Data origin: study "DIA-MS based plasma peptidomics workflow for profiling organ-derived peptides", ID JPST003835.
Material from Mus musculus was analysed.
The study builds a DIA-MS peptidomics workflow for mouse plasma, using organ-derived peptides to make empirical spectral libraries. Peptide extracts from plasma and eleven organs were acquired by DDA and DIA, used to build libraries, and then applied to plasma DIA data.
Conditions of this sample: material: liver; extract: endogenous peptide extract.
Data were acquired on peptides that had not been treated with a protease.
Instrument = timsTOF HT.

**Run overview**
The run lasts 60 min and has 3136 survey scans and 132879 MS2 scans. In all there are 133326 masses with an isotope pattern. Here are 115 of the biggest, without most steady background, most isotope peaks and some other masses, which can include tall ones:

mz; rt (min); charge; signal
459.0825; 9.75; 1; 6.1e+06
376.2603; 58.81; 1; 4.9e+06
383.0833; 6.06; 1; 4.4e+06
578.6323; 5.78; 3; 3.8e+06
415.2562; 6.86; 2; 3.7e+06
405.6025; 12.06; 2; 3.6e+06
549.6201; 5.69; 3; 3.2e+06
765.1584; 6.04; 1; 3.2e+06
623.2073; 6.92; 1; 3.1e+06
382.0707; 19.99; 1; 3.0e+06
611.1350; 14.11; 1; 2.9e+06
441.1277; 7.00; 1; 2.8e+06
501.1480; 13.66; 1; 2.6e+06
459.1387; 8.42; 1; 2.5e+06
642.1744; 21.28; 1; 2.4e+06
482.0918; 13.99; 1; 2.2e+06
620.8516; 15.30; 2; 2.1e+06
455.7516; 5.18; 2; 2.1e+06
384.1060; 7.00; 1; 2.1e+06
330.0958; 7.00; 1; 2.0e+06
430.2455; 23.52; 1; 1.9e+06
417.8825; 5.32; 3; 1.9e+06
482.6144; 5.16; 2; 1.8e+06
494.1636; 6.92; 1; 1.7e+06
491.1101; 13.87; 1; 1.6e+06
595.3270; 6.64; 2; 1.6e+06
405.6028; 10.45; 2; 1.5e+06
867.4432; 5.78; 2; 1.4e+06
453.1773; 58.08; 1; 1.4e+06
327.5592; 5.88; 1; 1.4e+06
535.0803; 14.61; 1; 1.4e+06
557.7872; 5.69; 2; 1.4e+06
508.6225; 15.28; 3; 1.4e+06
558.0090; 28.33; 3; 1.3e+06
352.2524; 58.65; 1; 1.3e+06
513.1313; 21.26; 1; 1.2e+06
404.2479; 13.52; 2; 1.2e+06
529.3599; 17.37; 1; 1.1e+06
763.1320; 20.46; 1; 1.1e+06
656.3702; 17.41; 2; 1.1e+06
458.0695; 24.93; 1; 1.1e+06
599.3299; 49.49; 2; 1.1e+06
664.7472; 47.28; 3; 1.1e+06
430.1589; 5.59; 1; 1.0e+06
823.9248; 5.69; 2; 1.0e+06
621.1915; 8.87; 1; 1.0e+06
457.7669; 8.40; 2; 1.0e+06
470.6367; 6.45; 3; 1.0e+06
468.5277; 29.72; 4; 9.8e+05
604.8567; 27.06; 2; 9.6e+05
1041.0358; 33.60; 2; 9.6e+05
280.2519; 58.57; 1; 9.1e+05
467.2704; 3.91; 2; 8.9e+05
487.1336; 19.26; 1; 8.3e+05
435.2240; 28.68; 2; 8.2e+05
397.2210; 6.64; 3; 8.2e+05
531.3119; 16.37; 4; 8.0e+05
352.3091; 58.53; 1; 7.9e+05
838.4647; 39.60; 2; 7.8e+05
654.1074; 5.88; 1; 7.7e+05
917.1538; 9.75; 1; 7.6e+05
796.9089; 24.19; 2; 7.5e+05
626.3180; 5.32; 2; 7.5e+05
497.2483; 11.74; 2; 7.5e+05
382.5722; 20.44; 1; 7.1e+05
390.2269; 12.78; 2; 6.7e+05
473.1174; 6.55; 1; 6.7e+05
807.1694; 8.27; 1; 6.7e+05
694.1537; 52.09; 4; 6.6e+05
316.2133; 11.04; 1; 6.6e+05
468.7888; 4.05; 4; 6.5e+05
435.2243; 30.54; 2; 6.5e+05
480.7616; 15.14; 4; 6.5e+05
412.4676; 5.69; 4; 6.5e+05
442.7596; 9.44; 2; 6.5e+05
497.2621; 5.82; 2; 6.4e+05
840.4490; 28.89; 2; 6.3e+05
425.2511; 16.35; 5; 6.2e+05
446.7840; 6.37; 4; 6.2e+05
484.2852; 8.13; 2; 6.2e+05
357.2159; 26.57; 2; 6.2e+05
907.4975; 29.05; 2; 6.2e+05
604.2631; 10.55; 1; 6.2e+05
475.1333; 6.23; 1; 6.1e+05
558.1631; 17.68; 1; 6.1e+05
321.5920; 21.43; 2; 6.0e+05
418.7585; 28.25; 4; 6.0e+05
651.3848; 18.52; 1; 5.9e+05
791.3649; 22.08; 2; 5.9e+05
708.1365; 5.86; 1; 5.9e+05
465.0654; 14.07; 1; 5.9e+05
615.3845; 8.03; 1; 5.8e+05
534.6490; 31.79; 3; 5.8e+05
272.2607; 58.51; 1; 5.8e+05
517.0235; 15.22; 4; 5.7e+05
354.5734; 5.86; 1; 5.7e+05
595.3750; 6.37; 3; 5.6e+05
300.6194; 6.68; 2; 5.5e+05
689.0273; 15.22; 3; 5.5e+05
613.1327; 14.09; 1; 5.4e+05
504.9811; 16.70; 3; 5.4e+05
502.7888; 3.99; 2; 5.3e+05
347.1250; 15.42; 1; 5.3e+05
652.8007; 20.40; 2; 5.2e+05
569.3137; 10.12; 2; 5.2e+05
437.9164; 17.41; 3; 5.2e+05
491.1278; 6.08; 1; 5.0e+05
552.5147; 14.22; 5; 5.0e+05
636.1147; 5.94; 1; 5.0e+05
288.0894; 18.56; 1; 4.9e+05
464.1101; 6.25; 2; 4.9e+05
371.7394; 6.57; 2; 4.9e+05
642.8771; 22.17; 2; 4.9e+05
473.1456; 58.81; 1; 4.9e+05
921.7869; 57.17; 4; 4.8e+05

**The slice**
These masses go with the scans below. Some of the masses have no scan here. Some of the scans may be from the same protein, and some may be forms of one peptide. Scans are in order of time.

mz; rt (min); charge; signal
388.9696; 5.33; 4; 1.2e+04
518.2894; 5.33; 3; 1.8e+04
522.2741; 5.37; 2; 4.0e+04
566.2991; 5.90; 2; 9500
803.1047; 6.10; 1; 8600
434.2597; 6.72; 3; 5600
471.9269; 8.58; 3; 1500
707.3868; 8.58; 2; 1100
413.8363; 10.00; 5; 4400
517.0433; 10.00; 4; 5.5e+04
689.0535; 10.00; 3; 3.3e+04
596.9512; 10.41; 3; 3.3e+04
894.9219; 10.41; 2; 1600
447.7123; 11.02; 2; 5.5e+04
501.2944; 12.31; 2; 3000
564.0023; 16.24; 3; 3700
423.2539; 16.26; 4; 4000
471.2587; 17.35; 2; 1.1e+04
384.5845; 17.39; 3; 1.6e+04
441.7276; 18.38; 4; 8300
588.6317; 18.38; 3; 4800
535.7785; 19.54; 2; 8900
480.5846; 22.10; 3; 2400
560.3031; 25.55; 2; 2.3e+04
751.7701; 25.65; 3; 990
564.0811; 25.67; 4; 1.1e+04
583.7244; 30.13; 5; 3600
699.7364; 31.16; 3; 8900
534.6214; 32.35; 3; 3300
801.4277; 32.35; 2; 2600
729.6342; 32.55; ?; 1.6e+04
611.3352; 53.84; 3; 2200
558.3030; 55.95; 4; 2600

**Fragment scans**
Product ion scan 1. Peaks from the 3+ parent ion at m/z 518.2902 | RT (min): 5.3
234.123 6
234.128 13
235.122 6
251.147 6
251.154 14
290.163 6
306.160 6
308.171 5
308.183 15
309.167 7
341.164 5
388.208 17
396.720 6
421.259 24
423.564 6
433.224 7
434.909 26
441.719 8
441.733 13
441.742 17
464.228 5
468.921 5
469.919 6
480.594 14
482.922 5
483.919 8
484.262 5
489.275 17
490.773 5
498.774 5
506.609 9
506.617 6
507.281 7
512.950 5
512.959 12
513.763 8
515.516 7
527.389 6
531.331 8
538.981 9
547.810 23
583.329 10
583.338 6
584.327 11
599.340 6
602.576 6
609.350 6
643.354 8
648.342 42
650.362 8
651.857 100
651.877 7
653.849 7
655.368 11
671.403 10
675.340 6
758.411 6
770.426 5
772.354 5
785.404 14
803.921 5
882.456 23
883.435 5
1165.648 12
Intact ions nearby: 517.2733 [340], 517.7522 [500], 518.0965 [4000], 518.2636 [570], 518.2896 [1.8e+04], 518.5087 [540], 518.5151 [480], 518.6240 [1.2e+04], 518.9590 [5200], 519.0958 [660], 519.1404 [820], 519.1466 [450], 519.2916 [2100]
Top candidate: LHHAVIPHGKGGRSS
Reliability: 90%
Explained peaks: 648.342 y7, 785.404 y8, 882.456 y9, 441.733 y9^2+, 547.810 y11^2+, 1165.648 y12, 583.329 y12^2+, 651.857 y13^2+, 434.909 y13^3+, 480.594 y14^3+, 251.147 b2, 388.208 b3, 671.403 b6, 433.224 y9-NH3^2+, 489.275 y10-H2O^2+, 643.354 y13-NH3^2+, 235.122 internal PH, 308.171 internal HAV, 421.259 internal HAVI

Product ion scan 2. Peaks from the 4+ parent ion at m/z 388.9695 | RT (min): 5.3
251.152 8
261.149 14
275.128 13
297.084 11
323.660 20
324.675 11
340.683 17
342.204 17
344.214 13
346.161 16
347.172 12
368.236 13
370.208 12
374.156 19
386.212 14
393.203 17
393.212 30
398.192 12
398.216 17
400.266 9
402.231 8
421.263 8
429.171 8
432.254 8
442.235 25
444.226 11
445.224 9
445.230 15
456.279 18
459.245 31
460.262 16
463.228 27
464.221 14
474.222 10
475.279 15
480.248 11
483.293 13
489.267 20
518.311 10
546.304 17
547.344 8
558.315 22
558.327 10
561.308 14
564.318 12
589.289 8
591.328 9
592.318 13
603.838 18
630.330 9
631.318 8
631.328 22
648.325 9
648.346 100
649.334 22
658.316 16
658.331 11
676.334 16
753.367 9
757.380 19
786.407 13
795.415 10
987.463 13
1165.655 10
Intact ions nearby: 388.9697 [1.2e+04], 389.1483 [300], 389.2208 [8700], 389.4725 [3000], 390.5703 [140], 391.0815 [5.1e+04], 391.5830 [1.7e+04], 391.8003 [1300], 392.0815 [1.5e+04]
The same neutral mass as scan 1, at another charge and at about the same time. The peaks in common include that scan's b2, y7 and y12.
Top candidate: LHHAVIPHGKGGRSS
Reliability: 99%
Explained peaks: 463.228 y5, 591.328 y6, 648.346 y7, 324.675 y7^2+, 393.203 y8^2+, 1165.655 y12, 251.152 b2, 459.245 b4, 558.315 b5, 402.231 b12^3+, 445.224 y5-H2O, 630.330 y7-H2O, 631.318 y7-NH3, 489.267 y10-H2O^2+, 370.208 b3-H2O, 346.161 internal HHA, 445.230 internal HHAV

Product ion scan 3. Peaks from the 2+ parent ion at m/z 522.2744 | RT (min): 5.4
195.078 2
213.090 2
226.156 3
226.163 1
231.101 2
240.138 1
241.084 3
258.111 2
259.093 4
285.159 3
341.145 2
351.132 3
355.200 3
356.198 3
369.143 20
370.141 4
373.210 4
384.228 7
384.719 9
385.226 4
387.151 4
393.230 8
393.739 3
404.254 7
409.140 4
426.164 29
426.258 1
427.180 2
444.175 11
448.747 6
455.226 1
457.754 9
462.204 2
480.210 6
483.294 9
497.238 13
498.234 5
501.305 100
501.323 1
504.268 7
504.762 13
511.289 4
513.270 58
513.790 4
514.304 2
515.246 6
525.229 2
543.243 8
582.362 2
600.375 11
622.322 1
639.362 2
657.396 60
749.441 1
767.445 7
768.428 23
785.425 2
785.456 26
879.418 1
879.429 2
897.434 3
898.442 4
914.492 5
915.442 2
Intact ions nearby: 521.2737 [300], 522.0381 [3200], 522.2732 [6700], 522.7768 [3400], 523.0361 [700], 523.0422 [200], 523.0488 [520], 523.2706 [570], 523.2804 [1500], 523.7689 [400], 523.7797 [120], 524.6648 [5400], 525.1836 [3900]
Top candidate: EEQGVPKEK
Reliability: 99%
Explained peaks: 404.254 y3, 501.305 y4, 600.375 y5, 657.396 y6, 785.456 y7, 393.230 y7^2+, 914.492 y8, 457.754 y8^2+, 259.093 b2, 387.151 b3, 444.175 b4, 543.243 b5, 897.434 b8, 483.294 y4-H2O, 582.362 y5-H2O, 767.445 y7-H2O, 768.428 y7-NH3, 384.228 y7-H2O^2+, 384.719 y7-NH3^2+, 448.747 y8-H2O^2+, 241.084 b2-H2O, 369.143 b3-H2O, 426.164 b4-H2O, 525.229 b5-H2O, 879.418 b8-H2O, 231.101 a2, 515.246 a5, 513.270 p-H2O^2+, 226.156 internal PK, 258.111 internal EQ, 285.159 internal QGV, 355.200 internal PKE

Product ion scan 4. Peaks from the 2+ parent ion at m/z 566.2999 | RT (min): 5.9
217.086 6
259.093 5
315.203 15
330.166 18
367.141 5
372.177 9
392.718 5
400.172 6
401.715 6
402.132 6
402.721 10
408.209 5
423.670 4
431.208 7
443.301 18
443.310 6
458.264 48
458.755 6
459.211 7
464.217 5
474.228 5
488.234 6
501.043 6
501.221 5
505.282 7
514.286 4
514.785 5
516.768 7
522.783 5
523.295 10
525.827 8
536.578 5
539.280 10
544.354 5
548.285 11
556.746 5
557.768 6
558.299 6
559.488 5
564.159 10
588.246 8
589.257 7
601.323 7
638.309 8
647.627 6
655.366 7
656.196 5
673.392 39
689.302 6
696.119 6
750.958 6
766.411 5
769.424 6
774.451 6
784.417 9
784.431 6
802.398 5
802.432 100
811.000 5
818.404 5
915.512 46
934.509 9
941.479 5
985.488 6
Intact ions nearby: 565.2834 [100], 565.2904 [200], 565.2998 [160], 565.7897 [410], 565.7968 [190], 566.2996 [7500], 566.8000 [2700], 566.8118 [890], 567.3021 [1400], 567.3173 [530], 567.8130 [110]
Top candidate: SEIEETKPAK
Reliability: 99%
Explained peaks: 315.203 y3, 443.301 y4, 544.354 y5, 673.392 y6, 802.432 y7, 401.715 y7^2+, 915.512 y8, 458.264 y8^2+, 522.783 y9^2+, 217.086 b2, 330.166 b3, 459.211 b4, 588.246 b5, 689.302 b6, 985.488 b9, 655.366 y6-H2O, 784.417 y7-H2O, 392.718 y7-H2O^2+, 259.093 internal EE, 372.177 internal EIE, 488.234 internal EETK, 501.221 internal EIEE

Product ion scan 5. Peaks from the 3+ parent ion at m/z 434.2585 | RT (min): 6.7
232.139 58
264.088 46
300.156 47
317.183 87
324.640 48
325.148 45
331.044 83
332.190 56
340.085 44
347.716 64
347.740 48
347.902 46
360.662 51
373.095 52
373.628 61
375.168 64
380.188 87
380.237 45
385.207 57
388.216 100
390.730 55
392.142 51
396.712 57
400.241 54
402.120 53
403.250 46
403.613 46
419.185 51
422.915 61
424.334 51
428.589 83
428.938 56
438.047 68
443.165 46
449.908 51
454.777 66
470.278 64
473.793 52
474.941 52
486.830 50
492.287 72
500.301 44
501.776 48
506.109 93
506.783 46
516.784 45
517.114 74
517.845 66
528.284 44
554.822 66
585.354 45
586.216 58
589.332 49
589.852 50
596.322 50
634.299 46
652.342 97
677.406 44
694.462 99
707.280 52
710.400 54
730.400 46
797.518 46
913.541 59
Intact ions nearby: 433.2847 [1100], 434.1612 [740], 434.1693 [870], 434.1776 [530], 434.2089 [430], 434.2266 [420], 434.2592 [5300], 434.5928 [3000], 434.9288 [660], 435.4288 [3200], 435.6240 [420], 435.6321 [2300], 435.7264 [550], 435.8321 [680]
Top candidate: STKAPKVKLQSN
Reliability: 90%
Explained peaks: 589.332 y5, 913.541 y8, 317.183 b3, 388.216 b4, 400.241 y7-NH3^2+, 300.156 b3-NH3, 347.716 b7-H2O^2+, 428.589 p-NH3^3+

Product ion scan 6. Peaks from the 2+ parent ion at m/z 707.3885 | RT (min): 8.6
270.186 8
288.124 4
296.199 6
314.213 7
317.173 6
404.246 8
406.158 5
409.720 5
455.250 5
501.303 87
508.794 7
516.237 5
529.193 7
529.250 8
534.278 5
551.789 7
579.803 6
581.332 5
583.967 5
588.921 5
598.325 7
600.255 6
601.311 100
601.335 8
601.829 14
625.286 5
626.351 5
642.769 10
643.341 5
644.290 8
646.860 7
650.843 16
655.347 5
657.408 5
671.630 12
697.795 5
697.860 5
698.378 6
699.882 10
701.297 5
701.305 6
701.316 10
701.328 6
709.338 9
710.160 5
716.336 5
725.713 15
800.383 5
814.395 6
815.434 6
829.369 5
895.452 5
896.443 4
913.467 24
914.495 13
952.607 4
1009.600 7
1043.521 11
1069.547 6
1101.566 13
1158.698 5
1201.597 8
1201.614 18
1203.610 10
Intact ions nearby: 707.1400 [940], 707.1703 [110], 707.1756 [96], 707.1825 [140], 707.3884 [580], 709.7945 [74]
Compared with scan 3, the neutral mass is about 370.23 Da heavier. Shared peaks include that scan's y3, y4 and y8. Moved by the same mass: scan 3's b4 to 814.395 (b8 here), b5 to 913.467 (b9 here).
Top candidate: IVTGEEQGVPKEK
Reliability: 99%
Explained peaks: 404.246 y3, 501.303 y4, 914.495 y8, 1043.521 y9, 1201.614 y11, 601.311 y11^2+, 650.843 y12^2+, 314.213 b3, 814.395 b8, 913.467 b9, 296.199 b3-H2O, 895.452 b9-H2O, 896.443 b9-NH3, 698.378 p-H2O^2+

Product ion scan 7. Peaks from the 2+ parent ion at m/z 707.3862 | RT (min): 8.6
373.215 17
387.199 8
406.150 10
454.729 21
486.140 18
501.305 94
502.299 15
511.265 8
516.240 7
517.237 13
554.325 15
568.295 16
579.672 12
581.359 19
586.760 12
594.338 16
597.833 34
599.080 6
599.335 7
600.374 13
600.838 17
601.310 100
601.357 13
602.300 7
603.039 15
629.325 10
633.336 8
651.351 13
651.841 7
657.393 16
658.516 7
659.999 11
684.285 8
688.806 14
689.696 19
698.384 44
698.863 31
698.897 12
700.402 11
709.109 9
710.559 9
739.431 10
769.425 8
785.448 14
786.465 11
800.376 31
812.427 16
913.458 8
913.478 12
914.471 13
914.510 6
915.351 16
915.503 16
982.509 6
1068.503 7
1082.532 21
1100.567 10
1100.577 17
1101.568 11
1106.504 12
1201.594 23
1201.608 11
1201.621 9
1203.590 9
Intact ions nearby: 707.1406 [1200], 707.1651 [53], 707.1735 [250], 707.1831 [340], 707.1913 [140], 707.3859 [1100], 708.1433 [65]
Same precursor as scan 6 and at about the same time. The peaks in common include that scan's b9, y4, y8, y11 and y11^2+.
Top candidate: IVTGEEQGVPKEK
Reliability: 99%
Explained peaks: 501.305 y4, 600.374 y5, 657.393 y6, 785.448 y7, 914.510 y8, 1100.567 y10, 1201.608 y11, 601.310 y11^2+, 629.325 b6, 913.458 b9, 1082.532 y10-H2O, 698.384 p-H2O^2+, 698.863 p-NH3^2+, 1101.568 y10 isotope

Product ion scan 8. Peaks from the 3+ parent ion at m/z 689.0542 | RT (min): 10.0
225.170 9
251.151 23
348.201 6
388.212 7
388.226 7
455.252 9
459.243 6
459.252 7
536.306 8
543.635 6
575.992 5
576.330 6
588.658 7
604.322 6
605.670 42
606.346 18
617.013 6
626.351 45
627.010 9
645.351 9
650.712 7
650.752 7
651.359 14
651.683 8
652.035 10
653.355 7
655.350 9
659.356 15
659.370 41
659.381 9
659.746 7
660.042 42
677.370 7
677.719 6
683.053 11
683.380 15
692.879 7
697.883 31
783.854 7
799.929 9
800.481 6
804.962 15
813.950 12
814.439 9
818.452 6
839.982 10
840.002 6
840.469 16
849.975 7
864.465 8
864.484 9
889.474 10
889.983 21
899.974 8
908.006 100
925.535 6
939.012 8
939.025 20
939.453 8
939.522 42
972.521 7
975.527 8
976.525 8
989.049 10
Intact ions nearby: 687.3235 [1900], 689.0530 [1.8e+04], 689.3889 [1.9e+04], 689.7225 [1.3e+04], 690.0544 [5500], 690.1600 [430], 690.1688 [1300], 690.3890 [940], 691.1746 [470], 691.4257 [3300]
Compared with scan 2, this peptide measures about 512.29 Da heavier. Shared peaks include scan 2's b2 and b4. Moved by the same mass: that scan's y5 to 975.527 (y11 here).
Top candidate: LHHAVIPHGKGGRSSVSGVVA
Reliability: 90%
Explained peaks: 975.527 y11, 697.883 y15^2+, 908.006 y19^2+, 605.670 y19^3+, 976.525 y20^2+, 651.359 y20^3+, 251.151 b2, 388.212 b3, 459.243 b4, 889.474 b18^2+, 939.012 b19^2+, 683.053 p-H2O^3+, 683.380 p-NH3^3+, 348.201 internal IPH

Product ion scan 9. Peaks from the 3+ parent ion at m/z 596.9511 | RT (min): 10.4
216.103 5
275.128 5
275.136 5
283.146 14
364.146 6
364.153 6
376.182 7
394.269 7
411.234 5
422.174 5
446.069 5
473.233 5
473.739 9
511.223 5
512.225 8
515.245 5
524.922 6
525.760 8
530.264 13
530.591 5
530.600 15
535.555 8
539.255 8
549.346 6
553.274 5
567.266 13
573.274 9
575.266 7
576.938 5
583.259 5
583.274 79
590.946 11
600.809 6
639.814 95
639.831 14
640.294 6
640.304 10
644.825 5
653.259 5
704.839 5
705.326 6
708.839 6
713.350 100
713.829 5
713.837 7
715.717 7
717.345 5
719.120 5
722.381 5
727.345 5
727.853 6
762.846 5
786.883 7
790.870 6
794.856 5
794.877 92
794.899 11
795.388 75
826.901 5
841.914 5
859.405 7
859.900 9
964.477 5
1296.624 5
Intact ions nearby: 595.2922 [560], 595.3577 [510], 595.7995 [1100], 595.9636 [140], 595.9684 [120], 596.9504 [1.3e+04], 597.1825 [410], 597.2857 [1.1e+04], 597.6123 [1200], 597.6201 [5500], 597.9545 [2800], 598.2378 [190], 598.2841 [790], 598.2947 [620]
Top candidate: AEYFLDSQNGDKKHH
Reliability: 90%
Explained peaks: 525.760 y9^2+, 583.274 y10^2+, 639.814 y11^2+, 713.350 y12^2+, 794.877 y13^2+, 859.405 y14^2+, 573.274 y14^3+, 364.153 b3, 511.223 b4, 275.128 y2-H2O, 473.233 y8-H2O^2+, 704.839 y12-NH3^2+, 590.946 p-H2O^3+, 539.255 internal YFLD, 859.900 y14^2+ isotope

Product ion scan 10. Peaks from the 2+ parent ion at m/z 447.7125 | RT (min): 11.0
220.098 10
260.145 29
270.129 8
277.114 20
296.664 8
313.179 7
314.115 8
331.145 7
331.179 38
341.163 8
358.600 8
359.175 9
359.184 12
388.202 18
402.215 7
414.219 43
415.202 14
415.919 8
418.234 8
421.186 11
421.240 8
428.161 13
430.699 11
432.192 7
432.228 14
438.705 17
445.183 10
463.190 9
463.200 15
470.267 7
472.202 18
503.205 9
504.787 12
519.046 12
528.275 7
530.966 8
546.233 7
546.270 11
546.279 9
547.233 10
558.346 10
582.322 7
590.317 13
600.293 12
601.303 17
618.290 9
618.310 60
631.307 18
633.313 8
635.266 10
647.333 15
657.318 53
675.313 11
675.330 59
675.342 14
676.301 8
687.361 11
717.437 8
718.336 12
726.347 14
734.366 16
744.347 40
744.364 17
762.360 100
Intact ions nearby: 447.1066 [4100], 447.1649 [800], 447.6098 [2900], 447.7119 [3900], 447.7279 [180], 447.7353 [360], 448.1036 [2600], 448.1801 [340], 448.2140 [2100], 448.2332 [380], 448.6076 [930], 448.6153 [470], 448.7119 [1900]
Top candidate: KMATWGSN
Reliability: 99%
Explained peaks: 277.114 y3, 463.190 y4, 260.145 b2, 331.179 b3, 432.228 b4, 618.310 b5, 675.330 b6, 762.360 b7, 445.183 y4-H2O, 546.233 y5-H2O, 414.219 b4-H2O, 415.202 b4-NH3, 600.293 b5-H2O, 657.318 b6-H2O, 744.347 b7-H2O, 647.333 a6, 734.366 a7, 438.705 p-H2O^2+

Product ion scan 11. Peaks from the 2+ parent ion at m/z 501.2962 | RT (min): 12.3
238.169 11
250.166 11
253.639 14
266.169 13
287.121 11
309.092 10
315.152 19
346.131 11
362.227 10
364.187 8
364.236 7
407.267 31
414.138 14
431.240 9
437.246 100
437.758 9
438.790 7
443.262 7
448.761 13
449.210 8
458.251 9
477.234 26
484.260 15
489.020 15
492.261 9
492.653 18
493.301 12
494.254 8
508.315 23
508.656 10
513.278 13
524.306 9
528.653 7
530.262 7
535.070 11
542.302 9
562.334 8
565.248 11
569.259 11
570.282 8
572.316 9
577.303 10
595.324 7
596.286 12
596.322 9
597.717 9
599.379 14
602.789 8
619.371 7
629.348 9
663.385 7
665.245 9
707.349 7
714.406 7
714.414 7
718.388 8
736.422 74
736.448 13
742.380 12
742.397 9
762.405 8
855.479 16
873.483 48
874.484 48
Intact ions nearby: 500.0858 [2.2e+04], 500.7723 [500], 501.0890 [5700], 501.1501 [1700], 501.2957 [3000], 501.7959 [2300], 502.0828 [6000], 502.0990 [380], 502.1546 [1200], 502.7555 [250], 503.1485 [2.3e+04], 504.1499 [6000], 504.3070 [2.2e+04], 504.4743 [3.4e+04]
Top candidate: KHLDTFLK
Reliability: 99%
Explained peaks: 407.267 y3, 508.315 y4, 736.422 y6, 873.483 y7, 437.246 y7^2+, 595.324 b5, 742.380 b6, 855.479 b7, 577.303 b5-H2O, 238.169 a2, 477.234 internal LDTF, 874.484 y7 isotope

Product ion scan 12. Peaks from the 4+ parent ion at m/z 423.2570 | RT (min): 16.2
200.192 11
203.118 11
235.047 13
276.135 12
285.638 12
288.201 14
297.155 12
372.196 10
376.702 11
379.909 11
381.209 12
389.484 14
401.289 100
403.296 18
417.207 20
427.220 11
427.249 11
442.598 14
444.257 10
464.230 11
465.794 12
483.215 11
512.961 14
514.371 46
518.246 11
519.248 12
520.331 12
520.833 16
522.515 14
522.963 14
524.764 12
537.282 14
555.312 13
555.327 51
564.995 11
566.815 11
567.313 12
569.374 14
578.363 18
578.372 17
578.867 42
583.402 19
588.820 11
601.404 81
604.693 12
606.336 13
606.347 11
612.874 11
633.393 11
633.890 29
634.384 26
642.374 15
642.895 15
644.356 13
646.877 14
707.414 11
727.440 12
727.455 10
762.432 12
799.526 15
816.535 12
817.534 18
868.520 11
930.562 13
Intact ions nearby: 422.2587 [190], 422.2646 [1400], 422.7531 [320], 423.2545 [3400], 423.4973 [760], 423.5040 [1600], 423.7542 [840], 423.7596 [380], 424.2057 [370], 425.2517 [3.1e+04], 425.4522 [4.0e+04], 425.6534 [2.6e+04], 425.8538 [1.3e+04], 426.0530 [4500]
Top candidate: KMFQPKNSKSLLLR
Reliability: 90%
Explained peaks: 288.201 y2, 401.289 y3, 514.371 y4, 601.404 y5, 816.535 y7, 930.562 y8, 465.794 y8^2+, 578.363 y10^2+, 588.820 b10^2+, 583.402 y5-H2O, 520.833 y9-H2O^2+, 633.393 y11-H2O^2+, 633.890 y11-NH3^2+, 707.414 y12-NH3^2+, 518.246 b4-NH3, 372.196 b6-NH3^2+, 417.207 internal NSKS, 555.327 internal PKNSK

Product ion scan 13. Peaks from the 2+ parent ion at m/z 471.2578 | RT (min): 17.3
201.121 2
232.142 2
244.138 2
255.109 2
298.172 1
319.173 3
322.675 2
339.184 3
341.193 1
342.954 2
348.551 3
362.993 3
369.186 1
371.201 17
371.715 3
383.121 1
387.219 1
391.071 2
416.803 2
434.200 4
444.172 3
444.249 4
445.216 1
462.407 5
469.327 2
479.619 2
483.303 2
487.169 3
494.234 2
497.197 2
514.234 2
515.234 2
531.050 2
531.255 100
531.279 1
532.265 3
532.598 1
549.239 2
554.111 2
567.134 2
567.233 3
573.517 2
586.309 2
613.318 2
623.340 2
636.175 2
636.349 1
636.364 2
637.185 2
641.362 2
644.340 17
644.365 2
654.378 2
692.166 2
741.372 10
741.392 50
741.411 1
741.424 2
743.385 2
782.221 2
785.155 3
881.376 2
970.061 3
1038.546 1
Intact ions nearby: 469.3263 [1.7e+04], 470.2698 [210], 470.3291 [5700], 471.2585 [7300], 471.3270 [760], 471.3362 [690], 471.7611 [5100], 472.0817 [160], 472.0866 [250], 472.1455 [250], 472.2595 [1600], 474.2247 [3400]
Top candidate: SIPLPDRGS
Reliability: 99%
Explained peaks: 319.173 y3, 434.200 y4, 531.255 y5, 644.340 y6, 322.675 y6^2+, 741.392 y7, 371.201 y7^2+, 201.121 b2, 298.172 b3, 623.340 b6, 514.234 y5-NH3, 636.349 internal PLPDRG

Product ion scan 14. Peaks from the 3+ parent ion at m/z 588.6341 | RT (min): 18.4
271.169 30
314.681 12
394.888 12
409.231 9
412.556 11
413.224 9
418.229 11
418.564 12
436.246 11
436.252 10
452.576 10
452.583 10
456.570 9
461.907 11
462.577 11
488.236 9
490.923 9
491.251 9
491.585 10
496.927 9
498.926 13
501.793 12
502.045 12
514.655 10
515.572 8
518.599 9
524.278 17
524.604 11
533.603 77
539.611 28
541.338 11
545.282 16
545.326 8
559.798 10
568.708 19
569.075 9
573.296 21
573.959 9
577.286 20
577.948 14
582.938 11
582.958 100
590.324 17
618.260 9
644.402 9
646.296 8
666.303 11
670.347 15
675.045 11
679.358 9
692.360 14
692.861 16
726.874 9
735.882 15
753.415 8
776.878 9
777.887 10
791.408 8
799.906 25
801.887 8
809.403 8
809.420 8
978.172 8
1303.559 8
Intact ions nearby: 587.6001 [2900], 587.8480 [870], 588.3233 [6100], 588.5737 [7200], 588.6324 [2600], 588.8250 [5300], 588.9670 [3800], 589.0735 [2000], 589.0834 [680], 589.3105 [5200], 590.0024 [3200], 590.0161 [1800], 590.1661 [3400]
Top candidate: RRLDSSRPHFMSQF
Reliability: 90%
Explained peaks: 271.169 b4^2+, 314.681 b5^2+, 436.246 b7^2+, 692.360 b11^2+, 735.882 b12^2+, 799.906 b13^2+, 726.874 b12-H2O^2+, 582.958 p-NH3^3+, 692.861 b11^2+ isotope

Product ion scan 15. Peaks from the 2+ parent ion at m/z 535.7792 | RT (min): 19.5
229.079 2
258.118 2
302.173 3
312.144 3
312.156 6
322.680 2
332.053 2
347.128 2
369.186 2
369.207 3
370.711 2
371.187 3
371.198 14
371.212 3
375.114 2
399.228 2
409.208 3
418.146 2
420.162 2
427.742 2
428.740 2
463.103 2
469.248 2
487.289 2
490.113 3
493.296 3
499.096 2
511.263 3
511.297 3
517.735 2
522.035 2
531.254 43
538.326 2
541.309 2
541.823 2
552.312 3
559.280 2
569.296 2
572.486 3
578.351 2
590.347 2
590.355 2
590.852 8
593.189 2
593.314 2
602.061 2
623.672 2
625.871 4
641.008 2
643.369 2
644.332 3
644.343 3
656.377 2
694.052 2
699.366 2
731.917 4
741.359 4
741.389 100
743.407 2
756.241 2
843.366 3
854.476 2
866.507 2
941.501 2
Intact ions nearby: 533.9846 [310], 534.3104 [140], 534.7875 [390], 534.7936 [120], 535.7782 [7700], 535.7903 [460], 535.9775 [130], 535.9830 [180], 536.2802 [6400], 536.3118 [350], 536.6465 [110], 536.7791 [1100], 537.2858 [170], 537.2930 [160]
Relative to scan 13, the neutral mass is about 129.04 Da heavier. Recurring here: that scan's y5, y6, y7 and y7^2+.
Top candidate: ESIPLPDRGS
Reliability: 99%
Explained peaks: 531.254 y5, 644.332 y6, 741.389 y7, 371.198 y7^2+, 854.476 y8, 427.742 y8^2+, 941.501 y9, 312.156 b3-H2O, 409.208 b4-H2O, 302.173 a3, 369.186 internal PDR

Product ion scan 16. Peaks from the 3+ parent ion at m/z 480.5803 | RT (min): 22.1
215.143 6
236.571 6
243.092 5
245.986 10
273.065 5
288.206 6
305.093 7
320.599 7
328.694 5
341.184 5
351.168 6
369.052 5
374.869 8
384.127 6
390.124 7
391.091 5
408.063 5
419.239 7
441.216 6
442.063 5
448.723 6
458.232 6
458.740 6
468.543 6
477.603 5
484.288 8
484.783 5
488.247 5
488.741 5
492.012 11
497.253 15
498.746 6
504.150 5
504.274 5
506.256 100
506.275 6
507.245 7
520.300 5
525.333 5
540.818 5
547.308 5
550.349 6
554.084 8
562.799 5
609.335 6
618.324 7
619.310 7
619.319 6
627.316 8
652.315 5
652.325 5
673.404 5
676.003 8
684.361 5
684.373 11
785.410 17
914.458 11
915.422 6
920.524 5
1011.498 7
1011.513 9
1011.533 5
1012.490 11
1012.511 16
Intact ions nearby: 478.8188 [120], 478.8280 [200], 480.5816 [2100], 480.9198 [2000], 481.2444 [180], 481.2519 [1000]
Top candidate: SVELPETHQMLR
Reliability: 99%
Explained peaks: 288.206 y2, 419.239 y3, 547.308 y4, 684.361 y5, 785.410 y6, 914.458 y7, 1011.498 y8, 506.256 y8^2+, 562.799 y9^2+, 627.316 y10^2+, 448.723 y7-H2O^2+, 497.253 y8-H2O^2+, 618.324 y10-H2O^2+

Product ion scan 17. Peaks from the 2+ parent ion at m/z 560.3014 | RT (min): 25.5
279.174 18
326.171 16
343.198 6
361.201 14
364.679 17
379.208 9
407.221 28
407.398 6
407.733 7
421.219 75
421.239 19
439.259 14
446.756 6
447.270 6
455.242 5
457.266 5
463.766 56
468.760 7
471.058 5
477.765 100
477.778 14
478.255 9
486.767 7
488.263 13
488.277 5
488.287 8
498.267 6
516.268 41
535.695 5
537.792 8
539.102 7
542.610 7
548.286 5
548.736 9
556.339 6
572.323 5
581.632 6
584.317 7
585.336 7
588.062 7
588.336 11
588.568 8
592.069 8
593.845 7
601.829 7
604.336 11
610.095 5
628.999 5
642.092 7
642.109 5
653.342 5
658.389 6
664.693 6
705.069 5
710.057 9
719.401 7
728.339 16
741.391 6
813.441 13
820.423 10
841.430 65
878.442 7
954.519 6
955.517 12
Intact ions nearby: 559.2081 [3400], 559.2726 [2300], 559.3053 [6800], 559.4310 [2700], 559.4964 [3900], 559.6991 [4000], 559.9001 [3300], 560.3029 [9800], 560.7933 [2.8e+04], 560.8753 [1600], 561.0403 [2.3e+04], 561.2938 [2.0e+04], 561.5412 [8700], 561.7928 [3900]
Top candidate: [Acetyl]-AKHHPDLIF
Reliability: 99%
Explained peaks: 279.174 y2, 604.336 y5, 741.391 y6, 878.442 y7, 379.208 b3, 516.268 b4, 728.339 b6, 364.679 b6^2+, 841.430 b7, 421.219 b7^2+, 954.519 b8, 477.765 b8^2+, 361.201 b3-H2O, 498.267 b4-H2O, 468.760 b8-H2O^2+, 813.441 a7, 326.171 internal PDL

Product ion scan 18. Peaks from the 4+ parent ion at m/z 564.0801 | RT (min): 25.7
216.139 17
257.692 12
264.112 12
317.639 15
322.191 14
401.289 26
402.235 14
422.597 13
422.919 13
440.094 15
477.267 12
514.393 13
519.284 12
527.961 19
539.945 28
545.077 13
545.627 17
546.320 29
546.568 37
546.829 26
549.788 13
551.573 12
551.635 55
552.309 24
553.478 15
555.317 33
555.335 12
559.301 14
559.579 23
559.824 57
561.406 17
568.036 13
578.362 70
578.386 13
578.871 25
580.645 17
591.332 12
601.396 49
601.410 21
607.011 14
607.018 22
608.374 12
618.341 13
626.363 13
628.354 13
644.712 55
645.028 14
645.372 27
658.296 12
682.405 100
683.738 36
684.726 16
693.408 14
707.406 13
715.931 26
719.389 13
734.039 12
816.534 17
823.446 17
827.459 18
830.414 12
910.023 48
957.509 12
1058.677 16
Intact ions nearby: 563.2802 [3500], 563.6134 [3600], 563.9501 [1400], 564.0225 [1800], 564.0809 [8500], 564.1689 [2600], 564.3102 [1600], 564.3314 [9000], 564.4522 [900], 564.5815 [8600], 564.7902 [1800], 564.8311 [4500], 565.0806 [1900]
Relative to scan 12, the neutral mass is about 563.29 Da heavier. Recurring here: that scan's y3, y5, y7 and y10^2+.
Top candidate: AHLIEKMFQPKNSKSLLLR
Reliability: 99%
Explained peaks: 401.289 y3, 257.692 y4^2+, 601.396 y5, 816.534 y7, 1058.677 y9, 578.362 y10^2+, 715.931 y12^2+, 910.023 y15^2+, 607.011 y15^3+, 644.712 y16^3+, 682.405 y17^3+, 546.320 y18^4+, 322.191 b3, 823.446 b7, 549.788 b9^2+, 719.389 b12^2+, 551.635 b14^3+, 580.645 b15^3+, 618.341 b16^3+, 707.406 y12-NH3^2+, 559.579 p-H2O^4+, 559.824 p-NH3^4+, 546.568 y18^4+ isotope

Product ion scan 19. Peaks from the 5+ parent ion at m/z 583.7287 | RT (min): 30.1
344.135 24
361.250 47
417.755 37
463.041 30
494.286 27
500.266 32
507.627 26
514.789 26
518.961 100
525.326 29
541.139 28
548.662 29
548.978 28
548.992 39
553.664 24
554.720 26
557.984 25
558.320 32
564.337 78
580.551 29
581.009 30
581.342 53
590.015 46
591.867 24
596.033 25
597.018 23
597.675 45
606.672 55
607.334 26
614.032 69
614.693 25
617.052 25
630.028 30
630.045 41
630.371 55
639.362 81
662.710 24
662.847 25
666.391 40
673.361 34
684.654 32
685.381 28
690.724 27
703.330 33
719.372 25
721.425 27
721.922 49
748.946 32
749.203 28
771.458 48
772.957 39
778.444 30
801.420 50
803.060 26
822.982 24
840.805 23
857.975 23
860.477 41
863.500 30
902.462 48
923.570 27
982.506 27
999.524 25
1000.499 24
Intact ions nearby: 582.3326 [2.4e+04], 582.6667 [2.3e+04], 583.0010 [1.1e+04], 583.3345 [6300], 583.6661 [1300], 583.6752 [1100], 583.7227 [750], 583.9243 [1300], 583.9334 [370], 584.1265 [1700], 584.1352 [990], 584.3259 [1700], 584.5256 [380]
Top candidate: VRRKQQMTVVSKMPFVPTNYYTLK
Reliability: 90%
Explained peaks: 361.250 y3, 801.420 y6, 902.462 y7, 999.524 y8, 500.266 y8^2+, 514.789 b8^2+, 564.337 b9^2+, 721.425 b12^2+, 639.362 b16^3+, 982.506 y8-NH3, 662.847 y11-H2O^2+, 778.444 b13-NH3^2+

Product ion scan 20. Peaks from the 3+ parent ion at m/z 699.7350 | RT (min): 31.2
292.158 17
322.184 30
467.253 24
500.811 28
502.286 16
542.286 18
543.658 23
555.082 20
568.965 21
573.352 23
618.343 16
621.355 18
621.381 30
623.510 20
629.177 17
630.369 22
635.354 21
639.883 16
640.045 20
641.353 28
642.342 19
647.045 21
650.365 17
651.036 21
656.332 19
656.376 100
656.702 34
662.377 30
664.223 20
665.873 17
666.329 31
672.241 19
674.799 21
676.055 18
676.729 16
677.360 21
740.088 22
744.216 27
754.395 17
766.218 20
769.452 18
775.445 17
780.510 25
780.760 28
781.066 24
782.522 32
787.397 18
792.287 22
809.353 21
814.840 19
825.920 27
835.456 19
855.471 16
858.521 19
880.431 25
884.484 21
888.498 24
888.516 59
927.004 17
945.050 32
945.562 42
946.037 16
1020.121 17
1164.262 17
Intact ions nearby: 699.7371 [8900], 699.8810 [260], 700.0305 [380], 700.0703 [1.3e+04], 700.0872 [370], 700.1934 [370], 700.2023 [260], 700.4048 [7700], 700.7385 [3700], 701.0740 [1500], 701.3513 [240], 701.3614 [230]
Top candidate: AHLIEKMFQPKNSKSLLL
Reliability: 60%
Explained peaks: 888.516 y15^2+, 945.050 y16^2+, 630.369 y16^3+, 676.055 y17^3+, 322.184 b3, 662.377 b11^2+, 927.004 b16^2+, 754.395 b13-NH3^2+

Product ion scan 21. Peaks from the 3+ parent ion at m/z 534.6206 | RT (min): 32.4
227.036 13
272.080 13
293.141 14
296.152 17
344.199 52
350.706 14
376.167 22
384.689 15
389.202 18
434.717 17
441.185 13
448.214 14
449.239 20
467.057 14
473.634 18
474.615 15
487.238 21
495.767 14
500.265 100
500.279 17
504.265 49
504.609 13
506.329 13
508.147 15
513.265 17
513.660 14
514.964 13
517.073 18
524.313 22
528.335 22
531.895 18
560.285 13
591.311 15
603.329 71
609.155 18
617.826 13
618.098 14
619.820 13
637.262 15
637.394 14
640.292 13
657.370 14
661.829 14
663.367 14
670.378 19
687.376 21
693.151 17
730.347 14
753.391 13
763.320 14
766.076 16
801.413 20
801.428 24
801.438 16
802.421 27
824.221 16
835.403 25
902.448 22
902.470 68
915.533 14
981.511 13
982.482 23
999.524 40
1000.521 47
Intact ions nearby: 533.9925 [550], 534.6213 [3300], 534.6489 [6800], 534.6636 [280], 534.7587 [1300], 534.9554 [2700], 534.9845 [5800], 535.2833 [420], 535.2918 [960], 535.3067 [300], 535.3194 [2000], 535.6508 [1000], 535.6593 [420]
Compared with scan 19, this peptide measures about 1312.77 Da lighter. The peaks in common include scan 19's y6, y7, y8 and y8^2+.
Top candidate: KMPFVPTNYYTLK
Reliability: 99%
Explained peaks: 524.313 y4, 687.376 y5, 801.413 y6, 902.470 y7, 999.524 y8, 500.265 y8^2+, 504.265 b4, 603.329 b5, 801.428 b7, 981.511 y8-H2O, 982.482 y8-NH3, 487.238 b4-NH3, 449.239 b8-H2O^2+, 344.199 internal PFV, 1000.521 y8 isotope

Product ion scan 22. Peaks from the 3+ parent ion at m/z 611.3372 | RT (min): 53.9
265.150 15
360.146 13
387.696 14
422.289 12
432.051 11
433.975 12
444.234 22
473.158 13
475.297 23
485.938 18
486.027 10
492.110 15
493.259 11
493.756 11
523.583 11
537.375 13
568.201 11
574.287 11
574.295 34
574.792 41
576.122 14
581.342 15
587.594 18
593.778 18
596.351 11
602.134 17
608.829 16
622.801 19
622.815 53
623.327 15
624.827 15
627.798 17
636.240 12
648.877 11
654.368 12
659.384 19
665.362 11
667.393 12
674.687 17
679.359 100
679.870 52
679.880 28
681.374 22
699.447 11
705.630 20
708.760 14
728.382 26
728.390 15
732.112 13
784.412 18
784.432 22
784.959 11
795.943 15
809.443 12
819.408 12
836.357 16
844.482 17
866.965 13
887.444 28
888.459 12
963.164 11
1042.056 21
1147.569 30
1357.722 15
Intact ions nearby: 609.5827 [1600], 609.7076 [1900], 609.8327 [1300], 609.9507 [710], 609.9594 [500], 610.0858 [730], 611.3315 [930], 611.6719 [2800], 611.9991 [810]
Top candidate: MTHRTFIPYPLPLFV
Reliability: 90%
Explained peaks: 265.150 y2, 475.297 y4, 387.696 b6^2+, 887.444 b7, 444.234 b7^2+, 1147.569 b9, 574.287 b9^2+, 622.815 b10^2+, 1357.722 b11, 679.359 b11^2+, 784.432 b13^2+

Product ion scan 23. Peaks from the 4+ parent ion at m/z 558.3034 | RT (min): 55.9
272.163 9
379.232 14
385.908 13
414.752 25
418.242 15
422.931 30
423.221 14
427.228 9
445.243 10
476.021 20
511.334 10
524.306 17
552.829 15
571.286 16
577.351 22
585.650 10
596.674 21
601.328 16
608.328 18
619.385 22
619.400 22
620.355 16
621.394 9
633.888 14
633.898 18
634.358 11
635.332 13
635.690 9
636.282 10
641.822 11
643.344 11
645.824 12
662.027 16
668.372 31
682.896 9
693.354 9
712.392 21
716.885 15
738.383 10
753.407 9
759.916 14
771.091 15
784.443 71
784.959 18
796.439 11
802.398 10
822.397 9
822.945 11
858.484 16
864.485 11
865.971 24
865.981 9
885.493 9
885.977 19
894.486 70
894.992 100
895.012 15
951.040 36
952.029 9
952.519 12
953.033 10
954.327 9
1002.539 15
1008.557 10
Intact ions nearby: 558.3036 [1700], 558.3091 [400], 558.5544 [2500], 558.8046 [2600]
Top candidate: PMTLGYWDIRGLAHAIRLF
Reliability: 90%
Explained peaks: 619.400 y5, 577.351 y10^2+, 633.898 y11^2+, 422.931 y11^3+, 784.443 y13^2+, 865.981 y14^2+, 894.486 y15^2+, 951.040 y16^2+, 634.358 y16^3+, 476.021 y16^4+, 645.824 b11^2+, 418.242 y3-NH3, 682.896 y12-NH3^2+, 885.493 y15-H2O^2+, 885.977 y15-NH3^2+, 693.354 b12-H2O^2+, 272.163 internal TLG, 894.992 y15^2+ isotope

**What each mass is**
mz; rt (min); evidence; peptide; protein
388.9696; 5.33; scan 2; LHHAVIPHGKGGRSS; Ndufa9
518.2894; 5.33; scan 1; LHHAVIPHGKGGRSS; Ndufa9
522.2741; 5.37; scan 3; EEQGVPKEK; Mmut
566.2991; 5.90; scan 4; SEIEETKPAK; Ndufa9
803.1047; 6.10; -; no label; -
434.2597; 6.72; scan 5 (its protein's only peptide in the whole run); STKAPKVKLQSN; Nolc1 (rests on one peptide)
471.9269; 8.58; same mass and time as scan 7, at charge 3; IVTGEEQGVPKEK; Mmut
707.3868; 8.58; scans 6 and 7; IVTGEEQGVPKEK; Mmut
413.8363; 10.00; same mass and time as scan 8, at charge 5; LHHAVIPHGKGGRSSVSGVVA; Ndufa9
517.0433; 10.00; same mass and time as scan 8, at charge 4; LHHAVIPHGKGGRSSVSGVVA; Ndufa9
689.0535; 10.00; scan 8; LHHAVIPHGKGGRSSVSGVVA; Ndufa9
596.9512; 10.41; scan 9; AEYFLDSQNGDKKHH; Ndufb3
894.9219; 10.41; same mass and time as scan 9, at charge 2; AEYFLDSQNGDKKHH; Ndufb3
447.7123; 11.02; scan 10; KMATWGSN; Gstm7
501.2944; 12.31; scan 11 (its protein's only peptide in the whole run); KHLDTFLK; Tpmt (rests on one peptide)
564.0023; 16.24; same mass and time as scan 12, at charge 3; KMFQPKNSKSLLLR; Mmut
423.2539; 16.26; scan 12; KMFQPKNSKSLLLR; Mmut
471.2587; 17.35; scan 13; SIPLPDRGS; Pnp
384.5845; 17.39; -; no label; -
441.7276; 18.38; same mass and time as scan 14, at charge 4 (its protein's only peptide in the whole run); RRLDSSRPHFMSQF; Metap1 (rests on one peptide)
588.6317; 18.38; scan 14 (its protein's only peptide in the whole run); RRLDSSRPHFMSQF; Metap1 (rests on one peptide)
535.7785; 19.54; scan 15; ESIPLPDRGS; Pnp
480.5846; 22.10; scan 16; SVELPETHQMLR; Acads
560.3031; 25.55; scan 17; [Acetyl]-AKHHPDLIF; Phf5a
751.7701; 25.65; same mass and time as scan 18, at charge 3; AHLIEKMFQPKNSKSLLLR; Mmut
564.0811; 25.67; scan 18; AHLIEKMFQPKNSKSLLLR; Mmut
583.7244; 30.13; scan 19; VRRKQQMTVVSKMPFVPTNYYTLK; Amt
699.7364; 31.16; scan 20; AHLIEKMFQPKNSKSLLL (uncertain); Mmut, if the peptide is right
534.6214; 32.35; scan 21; KMPFVPTNYYTLK; Amt
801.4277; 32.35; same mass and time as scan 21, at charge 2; KMPFVPTNYYTLK; Amt
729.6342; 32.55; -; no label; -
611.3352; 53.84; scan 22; MTHRTFIPYPLPLFV; Ndufa9
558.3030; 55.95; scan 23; PMTLGYWDIRGLAHAIRLF; Gstm7

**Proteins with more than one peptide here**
- Scans 1, 2, 4, 8 and 22: 4 peptides of NADH dehydrogenase [ubiquinone] 1 alpha subcomplex subunit 9, mitochondrial (Ndufa9, Q9DC69). These scans cover residues 36-56, 283-297 and 364-373 of its 377 residues.
- Scans 3, 6, 7, 12 and 18: 4 peptides of Methylmalonyl-CoA mutase, mitochondrial (Mmut, P16332). These scans cover residues 198-210 and 328-346 of its 748 residues. Scan 20 may belong here too.
- Scans 10 and 23: 2 peptides of Glutathione S-transferase Mu 7 (Gstm7, Q80W21). These scans cover residues 2-20 and 211-218 of its 218 residues.
- Scans 13 and 15: 2 peptides of Purine nucleoside phosphorylase (Pnp, P23492). These scans cover residues 280-289 of its 289 residues.
- Scans 19 and 21: 2 peptides of Aminomethyltransferase, mitochondrial (Amt, Q8CFA2). These scans cover residues 380-403 of its 403 residues.